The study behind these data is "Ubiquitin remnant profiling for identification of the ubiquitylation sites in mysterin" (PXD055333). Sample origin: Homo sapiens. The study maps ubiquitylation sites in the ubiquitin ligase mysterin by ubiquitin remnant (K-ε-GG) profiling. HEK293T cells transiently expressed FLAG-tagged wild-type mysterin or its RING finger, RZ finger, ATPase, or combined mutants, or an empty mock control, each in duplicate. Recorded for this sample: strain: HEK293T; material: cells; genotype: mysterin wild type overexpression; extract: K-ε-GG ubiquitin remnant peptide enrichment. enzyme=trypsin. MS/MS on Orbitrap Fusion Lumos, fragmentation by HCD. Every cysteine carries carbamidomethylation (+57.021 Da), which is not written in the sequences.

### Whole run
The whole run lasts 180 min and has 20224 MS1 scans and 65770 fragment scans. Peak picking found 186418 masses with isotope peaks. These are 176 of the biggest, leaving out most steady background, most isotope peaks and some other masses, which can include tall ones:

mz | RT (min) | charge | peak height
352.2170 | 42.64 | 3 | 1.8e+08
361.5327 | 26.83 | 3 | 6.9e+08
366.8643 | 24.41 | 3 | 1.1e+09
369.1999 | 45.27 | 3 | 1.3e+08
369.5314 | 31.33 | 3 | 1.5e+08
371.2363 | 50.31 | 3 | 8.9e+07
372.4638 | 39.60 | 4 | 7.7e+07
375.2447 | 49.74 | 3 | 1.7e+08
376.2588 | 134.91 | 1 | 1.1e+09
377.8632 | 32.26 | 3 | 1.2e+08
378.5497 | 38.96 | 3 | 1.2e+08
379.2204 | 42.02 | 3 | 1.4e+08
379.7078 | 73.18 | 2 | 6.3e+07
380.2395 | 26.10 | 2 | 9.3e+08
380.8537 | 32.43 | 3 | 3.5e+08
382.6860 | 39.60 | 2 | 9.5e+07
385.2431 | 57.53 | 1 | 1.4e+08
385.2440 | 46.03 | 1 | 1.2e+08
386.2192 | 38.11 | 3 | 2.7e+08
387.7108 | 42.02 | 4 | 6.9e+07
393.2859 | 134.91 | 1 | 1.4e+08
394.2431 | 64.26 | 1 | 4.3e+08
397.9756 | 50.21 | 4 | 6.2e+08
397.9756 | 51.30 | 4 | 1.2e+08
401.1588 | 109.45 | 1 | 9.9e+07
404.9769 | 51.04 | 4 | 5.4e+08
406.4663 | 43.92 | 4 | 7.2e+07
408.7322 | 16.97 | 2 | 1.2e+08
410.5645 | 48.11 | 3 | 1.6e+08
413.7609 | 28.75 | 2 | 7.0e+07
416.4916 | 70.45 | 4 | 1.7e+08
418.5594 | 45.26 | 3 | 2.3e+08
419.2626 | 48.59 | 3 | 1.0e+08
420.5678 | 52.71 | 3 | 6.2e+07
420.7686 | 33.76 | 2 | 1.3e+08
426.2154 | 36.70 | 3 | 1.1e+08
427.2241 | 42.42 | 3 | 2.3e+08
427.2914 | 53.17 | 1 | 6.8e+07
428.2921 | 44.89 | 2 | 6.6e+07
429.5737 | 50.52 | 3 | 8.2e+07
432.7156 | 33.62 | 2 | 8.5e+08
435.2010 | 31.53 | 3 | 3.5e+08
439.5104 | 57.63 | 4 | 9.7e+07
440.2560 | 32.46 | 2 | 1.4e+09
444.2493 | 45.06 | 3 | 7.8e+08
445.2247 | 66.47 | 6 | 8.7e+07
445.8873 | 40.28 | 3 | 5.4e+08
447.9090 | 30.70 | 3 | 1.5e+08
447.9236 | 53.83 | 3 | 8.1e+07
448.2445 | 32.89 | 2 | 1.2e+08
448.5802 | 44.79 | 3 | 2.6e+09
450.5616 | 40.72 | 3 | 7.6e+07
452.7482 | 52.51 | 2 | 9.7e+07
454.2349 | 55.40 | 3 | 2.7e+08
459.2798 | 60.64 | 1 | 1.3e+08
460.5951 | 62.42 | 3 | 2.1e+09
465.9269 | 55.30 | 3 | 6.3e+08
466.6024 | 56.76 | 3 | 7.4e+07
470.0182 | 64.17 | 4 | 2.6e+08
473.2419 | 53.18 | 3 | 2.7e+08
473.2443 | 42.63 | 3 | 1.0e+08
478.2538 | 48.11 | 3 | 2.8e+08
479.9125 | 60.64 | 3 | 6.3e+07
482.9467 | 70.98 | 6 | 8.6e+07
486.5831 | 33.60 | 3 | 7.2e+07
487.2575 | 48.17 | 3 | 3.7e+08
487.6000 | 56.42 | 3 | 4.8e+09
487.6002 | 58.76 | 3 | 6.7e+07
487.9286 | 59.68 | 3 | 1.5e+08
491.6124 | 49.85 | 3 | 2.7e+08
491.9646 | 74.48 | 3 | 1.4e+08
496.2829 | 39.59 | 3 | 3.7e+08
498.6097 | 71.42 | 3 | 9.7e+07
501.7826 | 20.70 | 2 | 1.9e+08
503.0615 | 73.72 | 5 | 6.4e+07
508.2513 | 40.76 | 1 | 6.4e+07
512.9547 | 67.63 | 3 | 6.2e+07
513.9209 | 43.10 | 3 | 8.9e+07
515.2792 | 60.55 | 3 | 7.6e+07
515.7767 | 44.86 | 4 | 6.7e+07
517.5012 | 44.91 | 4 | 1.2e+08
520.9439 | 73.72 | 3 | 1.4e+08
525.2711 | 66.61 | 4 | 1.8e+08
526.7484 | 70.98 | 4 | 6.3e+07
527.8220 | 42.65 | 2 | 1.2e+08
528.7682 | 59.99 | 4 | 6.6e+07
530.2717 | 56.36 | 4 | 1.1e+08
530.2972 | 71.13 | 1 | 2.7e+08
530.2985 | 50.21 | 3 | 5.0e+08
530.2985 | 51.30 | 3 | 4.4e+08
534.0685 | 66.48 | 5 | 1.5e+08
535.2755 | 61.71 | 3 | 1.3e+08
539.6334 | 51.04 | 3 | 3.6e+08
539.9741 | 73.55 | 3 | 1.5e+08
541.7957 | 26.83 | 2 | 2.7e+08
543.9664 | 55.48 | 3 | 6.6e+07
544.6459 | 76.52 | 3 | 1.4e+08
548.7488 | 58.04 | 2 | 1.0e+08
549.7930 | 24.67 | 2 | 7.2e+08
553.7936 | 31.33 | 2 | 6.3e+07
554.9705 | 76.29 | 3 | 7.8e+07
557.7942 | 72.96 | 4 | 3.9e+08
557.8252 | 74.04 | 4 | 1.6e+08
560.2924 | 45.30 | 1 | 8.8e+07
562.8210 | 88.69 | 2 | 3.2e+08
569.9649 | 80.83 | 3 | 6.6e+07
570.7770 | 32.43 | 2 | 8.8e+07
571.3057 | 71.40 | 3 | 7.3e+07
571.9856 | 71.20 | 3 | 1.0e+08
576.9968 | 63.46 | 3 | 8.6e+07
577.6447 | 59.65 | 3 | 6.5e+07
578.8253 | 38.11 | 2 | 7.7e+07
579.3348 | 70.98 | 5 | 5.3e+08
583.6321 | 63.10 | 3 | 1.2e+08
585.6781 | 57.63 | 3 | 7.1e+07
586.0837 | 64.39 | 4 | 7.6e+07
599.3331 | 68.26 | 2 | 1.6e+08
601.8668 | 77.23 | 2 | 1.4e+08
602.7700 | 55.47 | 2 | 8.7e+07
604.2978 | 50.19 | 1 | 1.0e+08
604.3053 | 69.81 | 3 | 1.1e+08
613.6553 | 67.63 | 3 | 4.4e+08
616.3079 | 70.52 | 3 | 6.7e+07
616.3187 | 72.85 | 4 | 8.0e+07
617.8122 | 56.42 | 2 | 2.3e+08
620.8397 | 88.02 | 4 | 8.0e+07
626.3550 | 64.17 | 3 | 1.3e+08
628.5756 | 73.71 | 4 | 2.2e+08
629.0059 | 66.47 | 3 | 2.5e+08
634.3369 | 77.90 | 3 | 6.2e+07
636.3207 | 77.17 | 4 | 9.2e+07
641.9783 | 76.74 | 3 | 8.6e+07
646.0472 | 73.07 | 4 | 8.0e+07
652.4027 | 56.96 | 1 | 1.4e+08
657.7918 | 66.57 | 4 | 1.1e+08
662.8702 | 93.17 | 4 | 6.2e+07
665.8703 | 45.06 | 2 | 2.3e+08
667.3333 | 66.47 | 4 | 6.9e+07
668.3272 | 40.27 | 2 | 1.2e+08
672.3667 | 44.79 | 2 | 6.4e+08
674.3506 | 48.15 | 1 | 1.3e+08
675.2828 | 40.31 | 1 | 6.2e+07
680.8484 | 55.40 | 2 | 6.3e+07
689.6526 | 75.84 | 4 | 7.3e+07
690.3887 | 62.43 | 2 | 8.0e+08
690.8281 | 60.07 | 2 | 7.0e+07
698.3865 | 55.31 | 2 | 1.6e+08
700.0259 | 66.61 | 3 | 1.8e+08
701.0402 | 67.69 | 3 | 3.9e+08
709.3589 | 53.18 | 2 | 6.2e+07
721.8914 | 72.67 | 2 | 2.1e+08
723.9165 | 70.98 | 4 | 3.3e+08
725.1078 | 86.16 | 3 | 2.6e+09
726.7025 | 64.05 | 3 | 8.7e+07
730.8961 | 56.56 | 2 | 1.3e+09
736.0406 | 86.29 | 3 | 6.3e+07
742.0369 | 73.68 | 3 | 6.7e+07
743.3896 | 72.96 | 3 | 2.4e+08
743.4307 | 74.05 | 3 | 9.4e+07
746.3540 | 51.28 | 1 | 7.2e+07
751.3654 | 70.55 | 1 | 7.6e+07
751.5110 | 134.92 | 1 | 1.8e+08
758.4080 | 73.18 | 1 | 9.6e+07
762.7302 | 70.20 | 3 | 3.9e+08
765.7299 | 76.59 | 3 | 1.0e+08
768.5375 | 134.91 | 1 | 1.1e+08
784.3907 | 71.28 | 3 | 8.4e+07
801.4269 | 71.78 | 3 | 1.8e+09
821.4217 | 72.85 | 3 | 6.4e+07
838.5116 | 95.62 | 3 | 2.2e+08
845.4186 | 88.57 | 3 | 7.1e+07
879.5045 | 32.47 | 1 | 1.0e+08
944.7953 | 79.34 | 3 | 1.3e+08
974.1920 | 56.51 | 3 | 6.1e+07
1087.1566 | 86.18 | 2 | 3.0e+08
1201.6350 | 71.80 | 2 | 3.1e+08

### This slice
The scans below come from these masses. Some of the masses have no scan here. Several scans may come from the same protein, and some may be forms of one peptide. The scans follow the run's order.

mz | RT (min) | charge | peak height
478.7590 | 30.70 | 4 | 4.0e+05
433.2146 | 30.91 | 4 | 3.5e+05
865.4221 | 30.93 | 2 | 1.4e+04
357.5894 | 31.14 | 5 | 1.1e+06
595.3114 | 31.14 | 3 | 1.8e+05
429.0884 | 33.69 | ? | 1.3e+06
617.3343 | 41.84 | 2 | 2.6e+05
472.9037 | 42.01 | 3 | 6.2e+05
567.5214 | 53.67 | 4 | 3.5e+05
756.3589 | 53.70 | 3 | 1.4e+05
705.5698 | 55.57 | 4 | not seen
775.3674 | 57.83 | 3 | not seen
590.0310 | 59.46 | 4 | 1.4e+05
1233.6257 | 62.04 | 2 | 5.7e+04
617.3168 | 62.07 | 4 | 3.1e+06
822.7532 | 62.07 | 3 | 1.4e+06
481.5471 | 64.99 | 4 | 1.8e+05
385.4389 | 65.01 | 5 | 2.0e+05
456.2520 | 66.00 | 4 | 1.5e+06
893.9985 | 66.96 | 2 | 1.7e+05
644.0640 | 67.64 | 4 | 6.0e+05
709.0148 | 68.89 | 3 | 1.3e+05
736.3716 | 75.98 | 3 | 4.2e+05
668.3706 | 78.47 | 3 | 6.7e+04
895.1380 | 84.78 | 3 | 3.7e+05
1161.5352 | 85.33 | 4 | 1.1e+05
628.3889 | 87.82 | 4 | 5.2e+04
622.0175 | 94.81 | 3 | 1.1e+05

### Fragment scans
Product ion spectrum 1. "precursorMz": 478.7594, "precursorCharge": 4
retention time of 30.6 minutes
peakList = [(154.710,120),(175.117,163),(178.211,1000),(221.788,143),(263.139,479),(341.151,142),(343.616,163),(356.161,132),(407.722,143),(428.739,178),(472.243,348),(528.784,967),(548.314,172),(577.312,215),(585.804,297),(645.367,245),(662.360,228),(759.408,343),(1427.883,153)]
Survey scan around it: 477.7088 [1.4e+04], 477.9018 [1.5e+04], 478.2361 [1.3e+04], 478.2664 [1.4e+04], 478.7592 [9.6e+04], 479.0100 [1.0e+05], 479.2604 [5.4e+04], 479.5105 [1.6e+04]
Plausible peptides: {"KKGEPHHELPPGSTK[GG]R": "90%"}
Fragment assignments:
175.117	y1
407.722	b7^2+
428.739	y7^2+
472.243	b8^2+
528.784	b9^2+
577.312	b10^2+
662.360	y5
759.408	y6

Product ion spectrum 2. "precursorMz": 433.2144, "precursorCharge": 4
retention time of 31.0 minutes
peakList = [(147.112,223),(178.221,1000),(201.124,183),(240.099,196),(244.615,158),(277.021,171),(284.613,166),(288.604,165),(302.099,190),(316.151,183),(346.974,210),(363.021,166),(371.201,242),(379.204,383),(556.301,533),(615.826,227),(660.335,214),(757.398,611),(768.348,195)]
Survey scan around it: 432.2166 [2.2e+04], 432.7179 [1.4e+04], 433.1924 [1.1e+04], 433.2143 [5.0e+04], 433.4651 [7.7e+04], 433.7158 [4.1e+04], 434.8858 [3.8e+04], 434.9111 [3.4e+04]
Plausible peptides: {"[Gln->pyro-Glu]-QQNQHPEKPGGK[GG]ER": "90%"}
Fragment assignments:
240.099	b2
371.201	y9^3+
379.204	y6^2+
556.301	y9^2+
615.826	y10-H2O^2+
660.335	y5
757.398	y6

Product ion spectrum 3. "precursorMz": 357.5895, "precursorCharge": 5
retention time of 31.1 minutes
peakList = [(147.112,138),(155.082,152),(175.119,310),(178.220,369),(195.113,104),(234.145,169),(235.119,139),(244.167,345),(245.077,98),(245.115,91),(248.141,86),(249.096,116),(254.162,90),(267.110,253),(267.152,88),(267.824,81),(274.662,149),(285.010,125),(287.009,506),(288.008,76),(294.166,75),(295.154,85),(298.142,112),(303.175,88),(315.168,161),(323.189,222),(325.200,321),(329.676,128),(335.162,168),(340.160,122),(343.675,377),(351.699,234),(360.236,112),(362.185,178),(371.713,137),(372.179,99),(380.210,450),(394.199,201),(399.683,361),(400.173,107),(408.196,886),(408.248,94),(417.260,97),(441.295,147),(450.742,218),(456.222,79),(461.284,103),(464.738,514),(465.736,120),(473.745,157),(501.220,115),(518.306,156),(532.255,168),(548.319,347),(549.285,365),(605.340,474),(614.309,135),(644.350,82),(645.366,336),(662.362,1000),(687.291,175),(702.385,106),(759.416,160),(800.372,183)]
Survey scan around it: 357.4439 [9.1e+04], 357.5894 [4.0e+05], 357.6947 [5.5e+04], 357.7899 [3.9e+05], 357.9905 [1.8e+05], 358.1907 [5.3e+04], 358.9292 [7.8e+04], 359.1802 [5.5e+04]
Against scan 1, the neutral mass is about 128.10 Da lighter. Recurring here: scan 1's y1, y5 and y6. Moved by the same mass, divided by the ion's charge: scan 1's b7^2+ to 343.675 (b6^2+ here), b8^2+ to 408.196 (b7^2+ here), b9^2+ to 464.738 (b8^2+ here).
Plausible peptides: {"KGEPHHELPPGSTK[GG]R": "99%"}
Fragment assignments:
155.082	internal PG
175.119	y1
195.113	internal PP
235.119	internal PH
267.110	internal HE
294.166	y4-H2O^2+
298.142	b3-NH3
303.175	y4^2+
315.168	b3
335.162	b6-NH3^2+
343.675	b6^2+
372.179	internal PHH
380.210	y6^2+
399.683	b7-NH3^2+
408.196	b7^2+
417.260	y2
456.222	b8-NH3^2+
464.738	b8^2+
501.220	internal EPHH
518.306	y3
532.255	b5-NH3
549.285	b5
605.340	y4
614.309	internal PHHEL
644.350	y5-H2O
662.362	y5
759.416	y6

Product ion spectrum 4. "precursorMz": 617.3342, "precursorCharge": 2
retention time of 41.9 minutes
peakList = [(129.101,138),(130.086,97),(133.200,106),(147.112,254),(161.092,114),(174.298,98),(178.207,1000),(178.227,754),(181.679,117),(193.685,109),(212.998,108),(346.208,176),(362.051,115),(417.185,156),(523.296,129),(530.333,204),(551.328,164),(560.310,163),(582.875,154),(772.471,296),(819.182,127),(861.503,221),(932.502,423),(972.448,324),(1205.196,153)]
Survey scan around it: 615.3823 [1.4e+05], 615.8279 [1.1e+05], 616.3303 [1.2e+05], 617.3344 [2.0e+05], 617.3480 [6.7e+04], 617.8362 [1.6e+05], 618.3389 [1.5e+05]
Plausible peptides: {"TSLCK[GG]ALAQK": "99%"}
Fragment assignments:
129.101	y1-H2O
130.086	y1-NH3
147.112	y1
161.092	a2
346.208	y3
523.296	y8^2+
530.333	y5
772.471	y6
932.502	y7

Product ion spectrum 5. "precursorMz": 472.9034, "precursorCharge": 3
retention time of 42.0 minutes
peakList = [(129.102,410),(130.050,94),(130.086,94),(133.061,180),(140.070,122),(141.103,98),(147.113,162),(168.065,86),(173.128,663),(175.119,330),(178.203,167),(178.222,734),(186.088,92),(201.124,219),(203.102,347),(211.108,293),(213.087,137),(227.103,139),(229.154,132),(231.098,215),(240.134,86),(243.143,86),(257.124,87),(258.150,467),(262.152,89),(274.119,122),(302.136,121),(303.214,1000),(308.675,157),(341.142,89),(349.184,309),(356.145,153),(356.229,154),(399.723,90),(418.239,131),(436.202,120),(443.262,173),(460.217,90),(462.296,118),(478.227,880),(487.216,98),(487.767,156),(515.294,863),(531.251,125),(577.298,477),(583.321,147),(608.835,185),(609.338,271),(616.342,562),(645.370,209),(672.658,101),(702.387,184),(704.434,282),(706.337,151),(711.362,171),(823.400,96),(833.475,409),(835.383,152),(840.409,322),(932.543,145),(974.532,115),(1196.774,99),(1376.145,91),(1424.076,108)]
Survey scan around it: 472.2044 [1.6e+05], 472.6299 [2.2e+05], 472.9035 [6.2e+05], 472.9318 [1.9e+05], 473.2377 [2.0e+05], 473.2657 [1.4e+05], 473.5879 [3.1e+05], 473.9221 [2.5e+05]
Plausible peptides: {"K[GG]LPEEEVESSR": "99%"}
Fragment assignments:
175.119	y1
262.152	y2
349.184	y3
356.145	internal PEE
356.229	b2
460.217	y4-H2O
478.227	y4
531.251	y9^2+
577.298	y5
706.337	y6
711.362	b5
835.383	y7
840.409	b6

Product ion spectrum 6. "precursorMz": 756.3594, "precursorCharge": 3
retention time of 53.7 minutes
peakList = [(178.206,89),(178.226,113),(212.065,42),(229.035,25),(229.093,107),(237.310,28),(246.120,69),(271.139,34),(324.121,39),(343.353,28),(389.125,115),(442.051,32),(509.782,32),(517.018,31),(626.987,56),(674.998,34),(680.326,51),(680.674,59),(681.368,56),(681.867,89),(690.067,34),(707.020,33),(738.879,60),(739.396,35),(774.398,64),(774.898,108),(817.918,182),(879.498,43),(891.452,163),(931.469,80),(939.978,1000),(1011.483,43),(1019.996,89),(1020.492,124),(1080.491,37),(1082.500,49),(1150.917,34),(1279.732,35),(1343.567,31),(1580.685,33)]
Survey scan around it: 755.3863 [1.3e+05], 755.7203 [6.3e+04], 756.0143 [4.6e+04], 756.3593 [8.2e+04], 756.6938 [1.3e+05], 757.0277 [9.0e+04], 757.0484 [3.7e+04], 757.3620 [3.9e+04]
Plausible peptides: {"NNCPFSADENYRPLAK[GG]TR": "90%"}
Fragment assignments:
212.065	b2-NH3
229.093	b2
389.125	b3
626.987	y15^3+
680.326	y16^3+
681.368	y10^2+
681.867	y10^2+ isotope
738.879	y11^2+
774.398	y12^2+
774.898	y12^2+ isotope
817.918	y13^2+
891.452	y14^2+
931.469	y15-NH3^2+
939.978	y15^2+
1011.483	y16-NH3^2+
1019.996	y16^2+
1020.492	y16^2+ isotope

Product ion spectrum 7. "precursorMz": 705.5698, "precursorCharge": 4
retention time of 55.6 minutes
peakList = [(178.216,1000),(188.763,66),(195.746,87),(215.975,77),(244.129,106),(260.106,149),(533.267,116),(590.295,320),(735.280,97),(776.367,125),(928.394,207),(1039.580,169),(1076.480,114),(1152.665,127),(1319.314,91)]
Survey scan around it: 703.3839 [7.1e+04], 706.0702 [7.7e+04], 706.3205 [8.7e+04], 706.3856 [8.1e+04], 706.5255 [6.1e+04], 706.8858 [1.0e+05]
Plausible peptides: {"FNAHGDANTIVCNSK[GG]DGGAWGTEQR": "60%", "another sequence or form": "40%"}
Fragment assignments:
533.267	y4
590.295	y5
776.367	y6
928.394	b9
1076.480	y10

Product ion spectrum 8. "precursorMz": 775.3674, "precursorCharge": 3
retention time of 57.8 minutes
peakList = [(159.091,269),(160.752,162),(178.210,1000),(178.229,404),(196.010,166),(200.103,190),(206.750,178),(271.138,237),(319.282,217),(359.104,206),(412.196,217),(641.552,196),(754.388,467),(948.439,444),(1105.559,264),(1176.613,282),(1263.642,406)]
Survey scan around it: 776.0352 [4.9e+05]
Plausible peptides: {"WK[GG]NNCPFSADENYRPLAK": "90%"}
Fragment assignments:
159.091	Imm-W
412.196	b2-NH3
754.388	y13^2+
948.439	y16^2+
1105.559	y9
1176.613	y10
1263.642	y11

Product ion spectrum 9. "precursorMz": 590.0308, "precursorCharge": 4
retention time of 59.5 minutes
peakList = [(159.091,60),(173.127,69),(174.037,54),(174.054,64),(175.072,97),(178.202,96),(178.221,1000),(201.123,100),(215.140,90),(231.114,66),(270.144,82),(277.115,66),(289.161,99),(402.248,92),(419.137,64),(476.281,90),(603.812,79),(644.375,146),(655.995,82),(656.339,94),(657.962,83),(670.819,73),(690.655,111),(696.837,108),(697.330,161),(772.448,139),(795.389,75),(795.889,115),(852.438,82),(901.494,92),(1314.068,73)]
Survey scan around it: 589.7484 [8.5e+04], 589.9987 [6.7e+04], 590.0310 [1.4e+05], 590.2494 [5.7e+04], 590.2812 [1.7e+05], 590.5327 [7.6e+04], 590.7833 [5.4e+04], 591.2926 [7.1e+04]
Plausible peptides: {"SSLVDEHPEDAEFEQK[GG]INR": "90%"}
Fragment assignments:
175.072	b2
270.144	b3-H2O
289.161	y2
402.248	y3
644.375	y4
690.655	y16^3+
772.448	y5
795.389	y12^2+
795.889	y12^2+ isotope
901.494	y6

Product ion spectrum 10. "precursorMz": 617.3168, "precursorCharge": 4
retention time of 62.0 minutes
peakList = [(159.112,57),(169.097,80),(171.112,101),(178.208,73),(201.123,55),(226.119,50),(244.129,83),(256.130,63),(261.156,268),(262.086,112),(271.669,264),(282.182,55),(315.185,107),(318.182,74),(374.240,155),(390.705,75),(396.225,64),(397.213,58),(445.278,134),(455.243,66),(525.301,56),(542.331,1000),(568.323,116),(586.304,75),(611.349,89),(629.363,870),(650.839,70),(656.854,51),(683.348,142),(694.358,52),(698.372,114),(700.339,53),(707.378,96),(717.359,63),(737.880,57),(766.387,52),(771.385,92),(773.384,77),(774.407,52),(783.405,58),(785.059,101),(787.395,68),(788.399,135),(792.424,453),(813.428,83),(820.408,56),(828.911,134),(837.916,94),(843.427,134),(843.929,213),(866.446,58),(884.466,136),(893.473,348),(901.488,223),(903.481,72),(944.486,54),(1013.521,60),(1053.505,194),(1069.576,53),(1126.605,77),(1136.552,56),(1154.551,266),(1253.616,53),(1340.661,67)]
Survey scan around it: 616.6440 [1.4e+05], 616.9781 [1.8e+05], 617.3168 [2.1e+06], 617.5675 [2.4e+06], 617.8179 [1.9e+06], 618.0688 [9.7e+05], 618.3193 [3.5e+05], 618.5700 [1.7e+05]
Plausible peptides: {"LGFLHSGTAK[GG]SVTCTYSPALNK": "99%"}
Fragment assignments:
169.097	internal PA
171.112	b2
201.123	internal VT
244.129	y2-NH3
256.130	internal SPA
261.156	y2
262.086	internal TC
271.669	y5^2+
282.182	internal PAL
315.185	y6^2+
318.182	b3
374.240	y3
396.225	internal PALN
445.278	y4
455.243	internal GFLH
525.301	y5-NH3
542.331	y5
568.323	b5
611.349	y6-H2O
629.363	y6
656.854	b12^2+
698.372	b13-H2O^2+
707.378	b13^2+
785.059	y21^3+
787.395	b14^2+
792.424	y7
813.428	b8
828.911	b15-H2O^2+
837.916	b15^2+
866.446	b9-H2O
884.466	b9
893.473	y8
1053.505	y9
1126.605	b10
1136.552	y10-H2O
1154.551	y10
1253.616	y11
1340.661	y12

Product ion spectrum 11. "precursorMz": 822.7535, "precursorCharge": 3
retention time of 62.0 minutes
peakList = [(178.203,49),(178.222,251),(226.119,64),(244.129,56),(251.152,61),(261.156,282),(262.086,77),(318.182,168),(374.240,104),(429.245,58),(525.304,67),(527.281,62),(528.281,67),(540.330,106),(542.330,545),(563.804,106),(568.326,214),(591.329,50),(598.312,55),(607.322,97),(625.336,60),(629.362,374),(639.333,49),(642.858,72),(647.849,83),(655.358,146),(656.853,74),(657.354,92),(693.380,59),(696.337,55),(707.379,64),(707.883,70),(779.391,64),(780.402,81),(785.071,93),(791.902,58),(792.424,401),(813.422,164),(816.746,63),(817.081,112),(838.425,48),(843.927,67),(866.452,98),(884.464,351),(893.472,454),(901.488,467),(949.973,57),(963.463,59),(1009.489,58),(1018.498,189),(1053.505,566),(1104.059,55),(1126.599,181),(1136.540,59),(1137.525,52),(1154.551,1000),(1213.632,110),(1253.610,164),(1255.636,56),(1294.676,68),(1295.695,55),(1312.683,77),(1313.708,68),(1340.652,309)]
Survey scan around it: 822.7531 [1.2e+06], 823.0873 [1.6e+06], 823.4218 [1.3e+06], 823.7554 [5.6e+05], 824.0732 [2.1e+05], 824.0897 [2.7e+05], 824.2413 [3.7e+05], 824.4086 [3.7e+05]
The same neutral mass as scan 10, at another charge and at about the same time. Recurring here: scan 10's y5, y6, y7, y8, y9, y10, y11 and y12.
Plausible peptides: {"LGFLHSGTAK[GG]SVTCTYSPALNK": "99%"}
Fragment assignments:
244.129	y2-NH3
251.152	internal LH
261.156	y2
262.086	internal TC
318.182	b3
374.240	y3
429.245	internal K[GG]SV
525.304	y5-NH3
540.330	a5
542.330	y5
563.804	b10^2+
568.326	b5
598.312	b11-H2O^2+
607.322	b11^2+
629.362	y6
647.849	b12-H2O^2+
655.358	b6
656.853	b12^2+
657.354	b12^2+ isotope
707.379	b13^2+
707.883	b13^2+ isotope
791.902	y13^2+
792.424	y7
813.422	b8
816.746	precursor-H2O^3+
817.081	precursor-NH3^3+
866.452	b9-H2O
884.464	b9
893.472	y8
949.973	y17^2+
1009.489	y18-H2O^2+
1018.498	y18^2+
1053.505	y9
1126.599	b10
1136.540	y10-H2O
1137.525	y10-NH3
1154.551	y10
1213.632	b11
1253.610	y11
1340.652	y12

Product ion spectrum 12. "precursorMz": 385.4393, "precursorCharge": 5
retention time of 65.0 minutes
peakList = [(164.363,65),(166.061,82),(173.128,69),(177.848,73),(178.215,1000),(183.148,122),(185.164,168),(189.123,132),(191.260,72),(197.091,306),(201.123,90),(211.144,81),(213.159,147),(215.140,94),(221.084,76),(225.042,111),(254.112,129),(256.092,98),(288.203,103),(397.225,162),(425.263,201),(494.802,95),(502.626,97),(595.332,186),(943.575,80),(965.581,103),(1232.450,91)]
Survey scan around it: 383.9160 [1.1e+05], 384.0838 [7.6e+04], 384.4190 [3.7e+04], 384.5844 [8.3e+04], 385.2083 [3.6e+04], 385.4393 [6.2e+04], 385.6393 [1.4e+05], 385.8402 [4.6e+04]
Plausible peptides: {"LVIPLVVHSAQK[GG]VHLR": "90%"}
Fragment assignments:
185.164	a2
213.159	b2
288.203	y2
397.225	y9^3+
425.263	y3
595.332	y9^2+

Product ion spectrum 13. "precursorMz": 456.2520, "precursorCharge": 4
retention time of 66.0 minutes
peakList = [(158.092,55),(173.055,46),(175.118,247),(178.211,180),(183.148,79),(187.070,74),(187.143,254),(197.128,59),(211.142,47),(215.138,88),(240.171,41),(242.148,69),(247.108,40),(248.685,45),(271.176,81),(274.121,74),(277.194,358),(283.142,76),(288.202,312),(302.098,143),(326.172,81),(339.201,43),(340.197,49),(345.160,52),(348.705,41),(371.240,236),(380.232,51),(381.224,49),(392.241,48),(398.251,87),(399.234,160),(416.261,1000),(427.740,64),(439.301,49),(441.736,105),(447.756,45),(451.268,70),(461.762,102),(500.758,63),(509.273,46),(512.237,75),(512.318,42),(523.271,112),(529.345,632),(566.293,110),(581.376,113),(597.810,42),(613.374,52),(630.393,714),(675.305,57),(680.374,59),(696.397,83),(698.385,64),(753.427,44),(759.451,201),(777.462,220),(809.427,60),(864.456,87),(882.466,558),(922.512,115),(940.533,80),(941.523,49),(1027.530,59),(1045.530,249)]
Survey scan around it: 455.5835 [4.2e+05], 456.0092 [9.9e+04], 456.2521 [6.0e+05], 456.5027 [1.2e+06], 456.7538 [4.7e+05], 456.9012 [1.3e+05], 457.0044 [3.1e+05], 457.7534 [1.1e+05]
Plausible peptides: {"KK[GG]PLDGEYFTLQIR": "75%", "K[GG]KPLDGEYFTLQIR": "25%"}
Positional isomers that this scan does not fully resolve.
Fragment assignments for the first candidate:
158.092	y1-NH3
173.055	internal DG
175.118	y1
183.148	internal PL-CO
187.070	internal GE
187.143	internal TL-CO
197.128	internal TL-H2O
211.142	internal PL
215.138	internal TL
242.148	internal LQ
271.176	y2-NH3
288.202	y2
302.098	internal DGE
326.172	internal PLD
340.197	internal K[GG]P
348.705	b5^2+
371.240	b2
380.232	y6-H2O^2+
398.251	y3-H2O
399.234	y3-NH3
416.261	y3
441.736	b7^2+
451.268	b3-NH3
461.762	y7-H2O^2+
512.237	internal PLDGE
512.318	y4-NH3
523.271	b8^2+
529.345	y4
581.376	b4
630.393	y5
696.397	b5
753.427	b6
759.451	y6-H2O
777.462	y6
864.456	b7-H2O
882.466	b7
922.512	y7-H2O
1045.530	b8

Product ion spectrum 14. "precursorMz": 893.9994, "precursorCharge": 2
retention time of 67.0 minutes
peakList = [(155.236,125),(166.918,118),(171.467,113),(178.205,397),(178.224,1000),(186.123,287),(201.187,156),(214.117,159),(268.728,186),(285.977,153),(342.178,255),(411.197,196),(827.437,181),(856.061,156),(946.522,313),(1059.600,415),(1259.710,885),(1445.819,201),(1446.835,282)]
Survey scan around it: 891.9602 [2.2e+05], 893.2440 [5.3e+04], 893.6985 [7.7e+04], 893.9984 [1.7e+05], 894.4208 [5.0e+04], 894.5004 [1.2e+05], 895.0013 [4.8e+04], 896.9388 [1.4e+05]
Plausible peptides: {"NVQSVSIIDTELK[GG]VK": "80%", "NVQSVSIIDTELKVK[GG]": "10%"}
Positional isomers that this scan does not fully resolve.
Fragment assignments for the first candidate:
186.123	a2
214.117	b2
342.178	b3
411.197	b4-H2O
946.522	y7
1059.600	y8
1259.710	y10
1445.819	y12

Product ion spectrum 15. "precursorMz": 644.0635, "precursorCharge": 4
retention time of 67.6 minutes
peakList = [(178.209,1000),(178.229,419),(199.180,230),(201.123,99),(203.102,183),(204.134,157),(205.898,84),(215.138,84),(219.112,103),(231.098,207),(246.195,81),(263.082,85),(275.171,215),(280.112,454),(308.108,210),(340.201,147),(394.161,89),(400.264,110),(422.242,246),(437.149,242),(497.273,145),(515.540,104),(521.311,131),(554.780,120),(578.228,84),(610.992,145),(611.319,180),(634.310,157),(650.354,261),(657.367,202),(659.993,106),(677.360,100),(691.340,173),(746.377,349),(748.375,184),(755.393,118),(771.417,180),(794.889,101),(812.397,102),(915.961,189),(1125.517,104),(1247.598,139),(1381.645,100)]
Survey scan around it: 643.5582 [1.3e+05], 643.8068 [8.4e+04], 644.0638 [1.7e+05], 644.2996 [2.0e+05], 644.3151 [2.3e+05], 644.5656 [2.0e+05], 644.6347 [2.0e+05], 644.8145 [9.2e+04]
Plausible peptides: {"TEYMAFPK[GG]PFESSSSIGAEKPR": "90%"}
Fragment assignments:
203.102	a2
231.098	b2
394.161	b3
400.264	y3
578.228	b5-H2O
610.992	y16^3+
657.367	y6
659.993	y17^3+
746.377	y14^2+
915.961	y16^2+
1247.598	y12

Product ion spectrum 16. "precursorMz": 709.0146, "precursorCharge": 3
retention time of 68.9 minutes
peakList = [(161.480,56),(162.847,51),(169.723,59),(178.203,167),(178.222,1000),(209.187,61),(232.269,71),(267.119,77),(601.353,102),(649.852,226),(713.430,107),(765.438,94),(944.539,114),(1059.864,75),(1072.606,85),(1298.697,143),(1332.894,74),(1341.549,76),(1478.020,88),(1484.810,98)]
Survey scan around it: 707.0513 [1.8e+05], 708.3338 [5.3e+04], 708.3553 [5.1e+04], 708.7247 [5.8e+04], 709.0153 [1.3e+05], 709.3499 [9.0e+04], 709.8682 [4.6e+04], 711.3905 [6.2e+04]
Plausible peptides: {"YMSQMSVPEQAELEK[GG]LK": "85%", "YMSQMSVPEQAELEKLK[GG]": "5%"}
Positional isomers that this scan does not fully resolve.
Fragment assignments for the first candidate:
267.119	a2
649.852	y10^2+
944.539	y7
1072.606	y8
1298.697	y10
1484.810	y12

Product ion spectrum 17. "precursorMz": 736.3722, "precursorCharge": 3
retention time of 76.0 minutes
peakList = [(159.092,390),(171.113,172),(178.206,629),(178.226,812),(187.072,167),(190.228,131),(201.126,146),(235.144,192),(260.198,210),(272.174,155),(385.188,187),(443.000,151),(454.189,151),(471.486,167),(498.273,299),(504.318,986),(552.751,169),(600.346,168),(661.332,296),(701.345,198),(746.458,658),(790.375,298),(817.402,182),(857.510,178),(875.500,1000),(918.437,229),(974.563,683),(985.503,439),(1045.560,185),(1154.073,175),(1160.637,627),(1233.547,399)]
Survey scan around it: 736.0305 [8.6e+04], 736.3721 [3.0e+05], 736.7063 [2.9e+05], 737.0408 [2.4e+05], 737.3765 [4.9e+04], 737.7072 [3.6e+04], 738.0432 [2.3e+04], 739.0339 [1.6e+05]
Plausible peptides: {"TPWLYEQEGEVEK[GG]PFIK": "99%"}
Fragment assignments:
159.092	Imm-W
171.113	a2
187.072	internal EG
260.198	y2
385.188	b3
498.273	b4
504.318	y4
661.332	b5
746.458	y5
790.375	b6
875.500	y6
918.437	b7
974.563	y7
1160.637	y9
1233.547	b10

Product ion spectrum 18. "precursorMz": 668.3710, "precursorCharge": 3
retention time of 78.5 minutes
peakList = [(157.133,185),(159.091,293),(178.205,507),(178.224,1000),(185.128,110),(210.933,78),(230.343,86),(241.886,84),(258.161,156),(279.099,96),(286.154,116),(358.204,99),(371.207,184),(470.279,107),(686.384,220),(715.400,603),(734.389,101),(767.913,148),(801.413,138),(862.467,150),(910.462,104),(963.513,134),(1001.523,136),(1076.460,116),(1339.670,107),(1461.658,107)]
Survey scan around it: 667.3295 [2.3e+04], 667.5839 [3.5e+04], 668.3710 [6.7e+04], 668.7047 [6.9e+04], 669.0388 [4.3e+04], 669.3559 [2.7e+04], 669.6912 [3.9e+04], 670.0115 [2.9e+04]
Plausible peptides: {"ALWVISK[GG]QTFPSEVVGK": "90%"}
Fragment assignments:
157.133	a2
159.091	Imm-W
185.128	b2
358.204	y7^2+
371.207	b3
470.279	b4
715.400	y7
801.413	b13^2+
862.467	y8
963.513	y9

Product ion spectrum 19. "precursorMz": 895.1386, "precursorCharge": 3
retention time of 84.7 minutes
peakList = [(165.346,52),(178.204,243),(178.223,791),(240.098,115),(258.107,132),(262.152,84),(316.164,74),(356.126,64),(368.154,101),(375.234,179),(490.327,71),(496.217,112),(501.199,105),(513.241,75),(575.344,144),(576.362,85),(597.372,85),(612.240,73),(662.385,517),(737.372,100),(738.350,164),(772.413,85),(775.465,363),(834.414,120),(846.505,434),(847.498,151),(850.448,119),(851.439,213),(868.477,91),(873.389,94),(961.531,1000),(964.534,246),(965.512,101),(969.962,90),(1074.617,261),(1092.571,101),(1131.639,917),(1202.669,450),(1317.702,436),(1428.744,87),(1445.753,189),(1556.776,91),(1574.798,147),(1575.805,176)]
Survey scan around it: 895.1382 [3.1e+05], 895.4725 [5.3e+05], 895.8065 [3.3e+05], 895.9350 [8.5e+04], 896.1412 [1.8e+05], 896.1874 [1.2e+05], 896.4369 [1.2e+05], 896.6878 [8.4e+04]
Plausible peptides: {"QQQQK[GG]IIQEQDAGLDALSSIISR": "99%"}
Fragment assignments:
240.098	b2-NH3
258.107	internal QE
262.152	y2
368.154	b3-NH3
375.234	y3
496.217	b4-NH3
513.241	b4
575.344	y5
597.372	internal QK[GG]II
662.385	y6
737.372	b5-H2O
738.350	b5-NH3
775.465	y7
846.505	y8
850.448	b6-H2O
851.439	b6-NH3
868.477	b6
961.531	y9
964.534	b7-NH3
1074.617	y10
1092.571	b8-NH3
1131.639	y11
1202.669	y12
1317.702	y13
1428.744	y14-NH3
1445.753	y14
1556.776	y15-H2O
1574.798	y15
1575.805	y15 isotope

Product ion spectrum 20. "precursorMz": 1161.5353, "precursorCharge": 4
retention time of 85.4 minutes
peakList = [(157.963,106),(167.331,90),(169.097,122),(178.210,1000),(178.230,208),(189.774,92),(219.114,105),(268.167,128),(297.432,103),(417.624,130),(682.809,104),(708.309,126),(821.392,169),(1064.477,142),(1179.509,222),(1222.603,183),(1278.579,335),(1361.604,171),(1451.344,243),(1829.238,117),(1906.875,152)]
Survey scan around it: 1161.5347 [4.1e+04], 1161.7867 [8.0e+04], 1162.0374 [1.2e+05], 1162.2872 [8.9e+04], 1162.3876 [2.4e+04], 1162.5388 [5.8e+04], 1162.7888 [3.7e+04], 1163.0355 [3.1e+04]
Plausible peptides: {"YMPAVTSTPTVNQHETSTSK[GG]SVFEPEDSSIVDNELWSEMR": "60%", "another sequence or form": "40%"}
Fragment assignments:
268.167	internal PAV
708.309	y5
821.392	y6
1064.477	y8
1179.509	y9
1278.579	y10
1906.875	y16

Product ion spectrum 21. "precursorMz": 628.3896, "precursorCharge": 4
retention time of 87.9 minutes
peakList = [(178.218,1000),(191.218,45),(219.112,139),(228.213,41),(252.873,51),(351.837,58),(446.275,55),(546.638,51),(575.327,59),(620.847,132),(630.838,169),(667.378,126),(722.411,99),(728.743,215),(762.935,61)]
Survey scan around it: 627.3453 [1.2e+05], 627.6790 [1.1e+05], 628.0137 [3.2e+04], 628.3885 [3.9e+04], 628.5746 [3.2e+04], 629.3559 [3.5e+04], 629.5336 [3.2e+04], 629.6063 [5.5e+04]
Plausible peptides: not identified

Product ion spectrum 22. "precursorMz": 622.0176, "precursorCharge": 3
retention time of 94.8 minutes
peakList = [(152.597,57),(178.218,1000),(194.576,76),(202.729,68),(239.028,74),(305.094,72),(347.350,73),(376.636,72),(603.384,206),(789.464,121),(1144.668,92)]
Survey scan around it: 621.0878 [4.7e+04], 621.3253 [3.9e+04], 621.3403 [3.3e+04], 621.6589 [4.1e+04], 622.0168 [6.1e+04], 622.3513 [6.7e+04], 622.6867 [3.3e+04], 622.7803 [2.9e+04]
Plausible peptides: {"NETYVLK[GG]LWPLFVK": "60%", "another sequence or form": "40%"}
Fragment assignments:
603.384	y5
789.464	y6
1144.668	y8

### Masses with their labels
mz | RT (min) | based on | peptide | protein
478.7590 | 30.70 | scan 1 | KKGEPHHELPPGSTK[GG]R | TP53
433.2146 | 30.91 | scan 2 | [Gln->pyro-Glu]-QQNQHPEKPGGK[GG]ER | PCM1
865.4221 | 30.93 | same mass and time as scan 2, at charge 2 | [Gln->pyro-Glu]-QQNQHPEKPGGK[GG]ER | PCM1
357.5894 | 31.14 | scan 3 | KGEPHHELPPGSTK[GG]R | TP53
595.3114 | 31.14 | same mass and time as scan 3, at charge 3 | KGEPHHELPPGSTK[GG]R | TP53
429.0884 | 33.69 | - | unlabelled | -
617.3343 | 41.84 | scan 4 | TSLCK[GG]ALAQK | TRIP13
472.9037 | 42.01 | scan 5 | K[GG]LPEEEVESSR | PCM1
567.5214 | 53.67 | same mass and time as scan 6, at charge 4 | NNCPFSADENYRPLAK[GG]TR | PCM1
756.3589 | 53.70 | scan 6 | NNCPFSADENYRPLAK[GG]TR | PCM1
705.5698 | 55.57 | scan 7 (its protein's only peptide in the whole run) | FNAHGDANTIVCNSK[GG]DGGAWGTEQR (uncertain) | LGALS1, if the peptide is right (rests on one peptide)
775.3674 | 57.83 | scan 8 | WK[GG]NNCPFSADENYRPLAK | PCM1
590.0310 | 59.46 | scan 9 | SSLVDEHPEDAEFEQK[GG]INR | PCM1
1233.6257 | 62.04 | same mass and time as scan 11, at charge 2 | LGFLHSGTAK[GG]SVTCTYSPALNK | TP53
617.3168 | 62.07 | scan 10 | LGFLHSGTAK[GG]SVTCTYSPALNK | TP53
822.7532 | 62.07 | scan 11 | LGFLHSGTAK[GG]SVTCTYSPALNK | TP53
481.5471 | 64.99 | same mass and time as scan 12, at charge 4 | LVIPLVVHSAQK[GG]VHLR | RIF1
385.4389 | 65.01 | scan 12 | LVIPLVVHSAQK[GG]VHLR | RIF1
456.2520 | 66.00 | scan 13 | KK[GG]PLDGEYFTLQIR (site uncertain) | TP53
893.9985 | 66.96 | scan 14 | NVQSVSIIDTELK[GG]VK (site uncertain) | TRIP13
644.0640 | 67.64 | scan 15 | TEYMAFPK[GG]PFESSSSIGAEKPR | PCM1
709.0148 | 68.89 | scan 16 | YMSQMSVPEQAELEK[GG]LK (site uncertain) | PCM1
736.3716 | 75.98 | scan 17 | TPWLYEQEGEVEK[GG]PFIK | PCM1
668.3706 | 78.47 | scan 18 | ALWVISK[GG]QTFPSEVVGK | RIF1
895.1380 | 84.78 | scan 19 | QQQQK[GG]IIQEQDAGLDALSSIISR | STX8
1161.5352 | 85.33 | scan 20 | YMPAVTSTPTVNQHETSTSK[GG]SVFEPEDSSIVDNELWSEMR (uncertain) | PCM1, if the peptide is right
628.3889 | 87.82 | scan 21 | unlabelled | -
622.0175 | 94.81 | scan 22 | NETYVLK[GG]LWPLFVK (uncertain) | RIF1, if the peptide is right

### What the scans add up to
- Scans 1, 3, 10, 11 and 13: 4 peptides of Cellular tumor antigen p53 (TP53, P04637). These scans cover residues 111-132, 291-306 and 320-333 of its 393 residues.
- Scans 2, 5, 6, 8, 9, 15, 16 and 17: 8 peptides of Pericentriolar material 1 protein (PCM1, Q15154). These scans cover residues 88-104, 643-661, 953-972, 1085-1098, 1174-1195 and 1198-1225 of its 2024 residues. Scan 20 may belong here too.
- Scans 4 and 14: 2 peptides of Pachytene checkpoint protein 2 homolog (TRIP13, Q15645). These scans cover residues 69-83 and 186-195 of its 432 residues.
- Scans 12 and 18: 2 peptides of Telomere-associated protein RIF1 (RIF1, Q5UIP0). These scans cover residues 119-135 and 187-202 of its 2472 residues. Scan 22 may belong here too.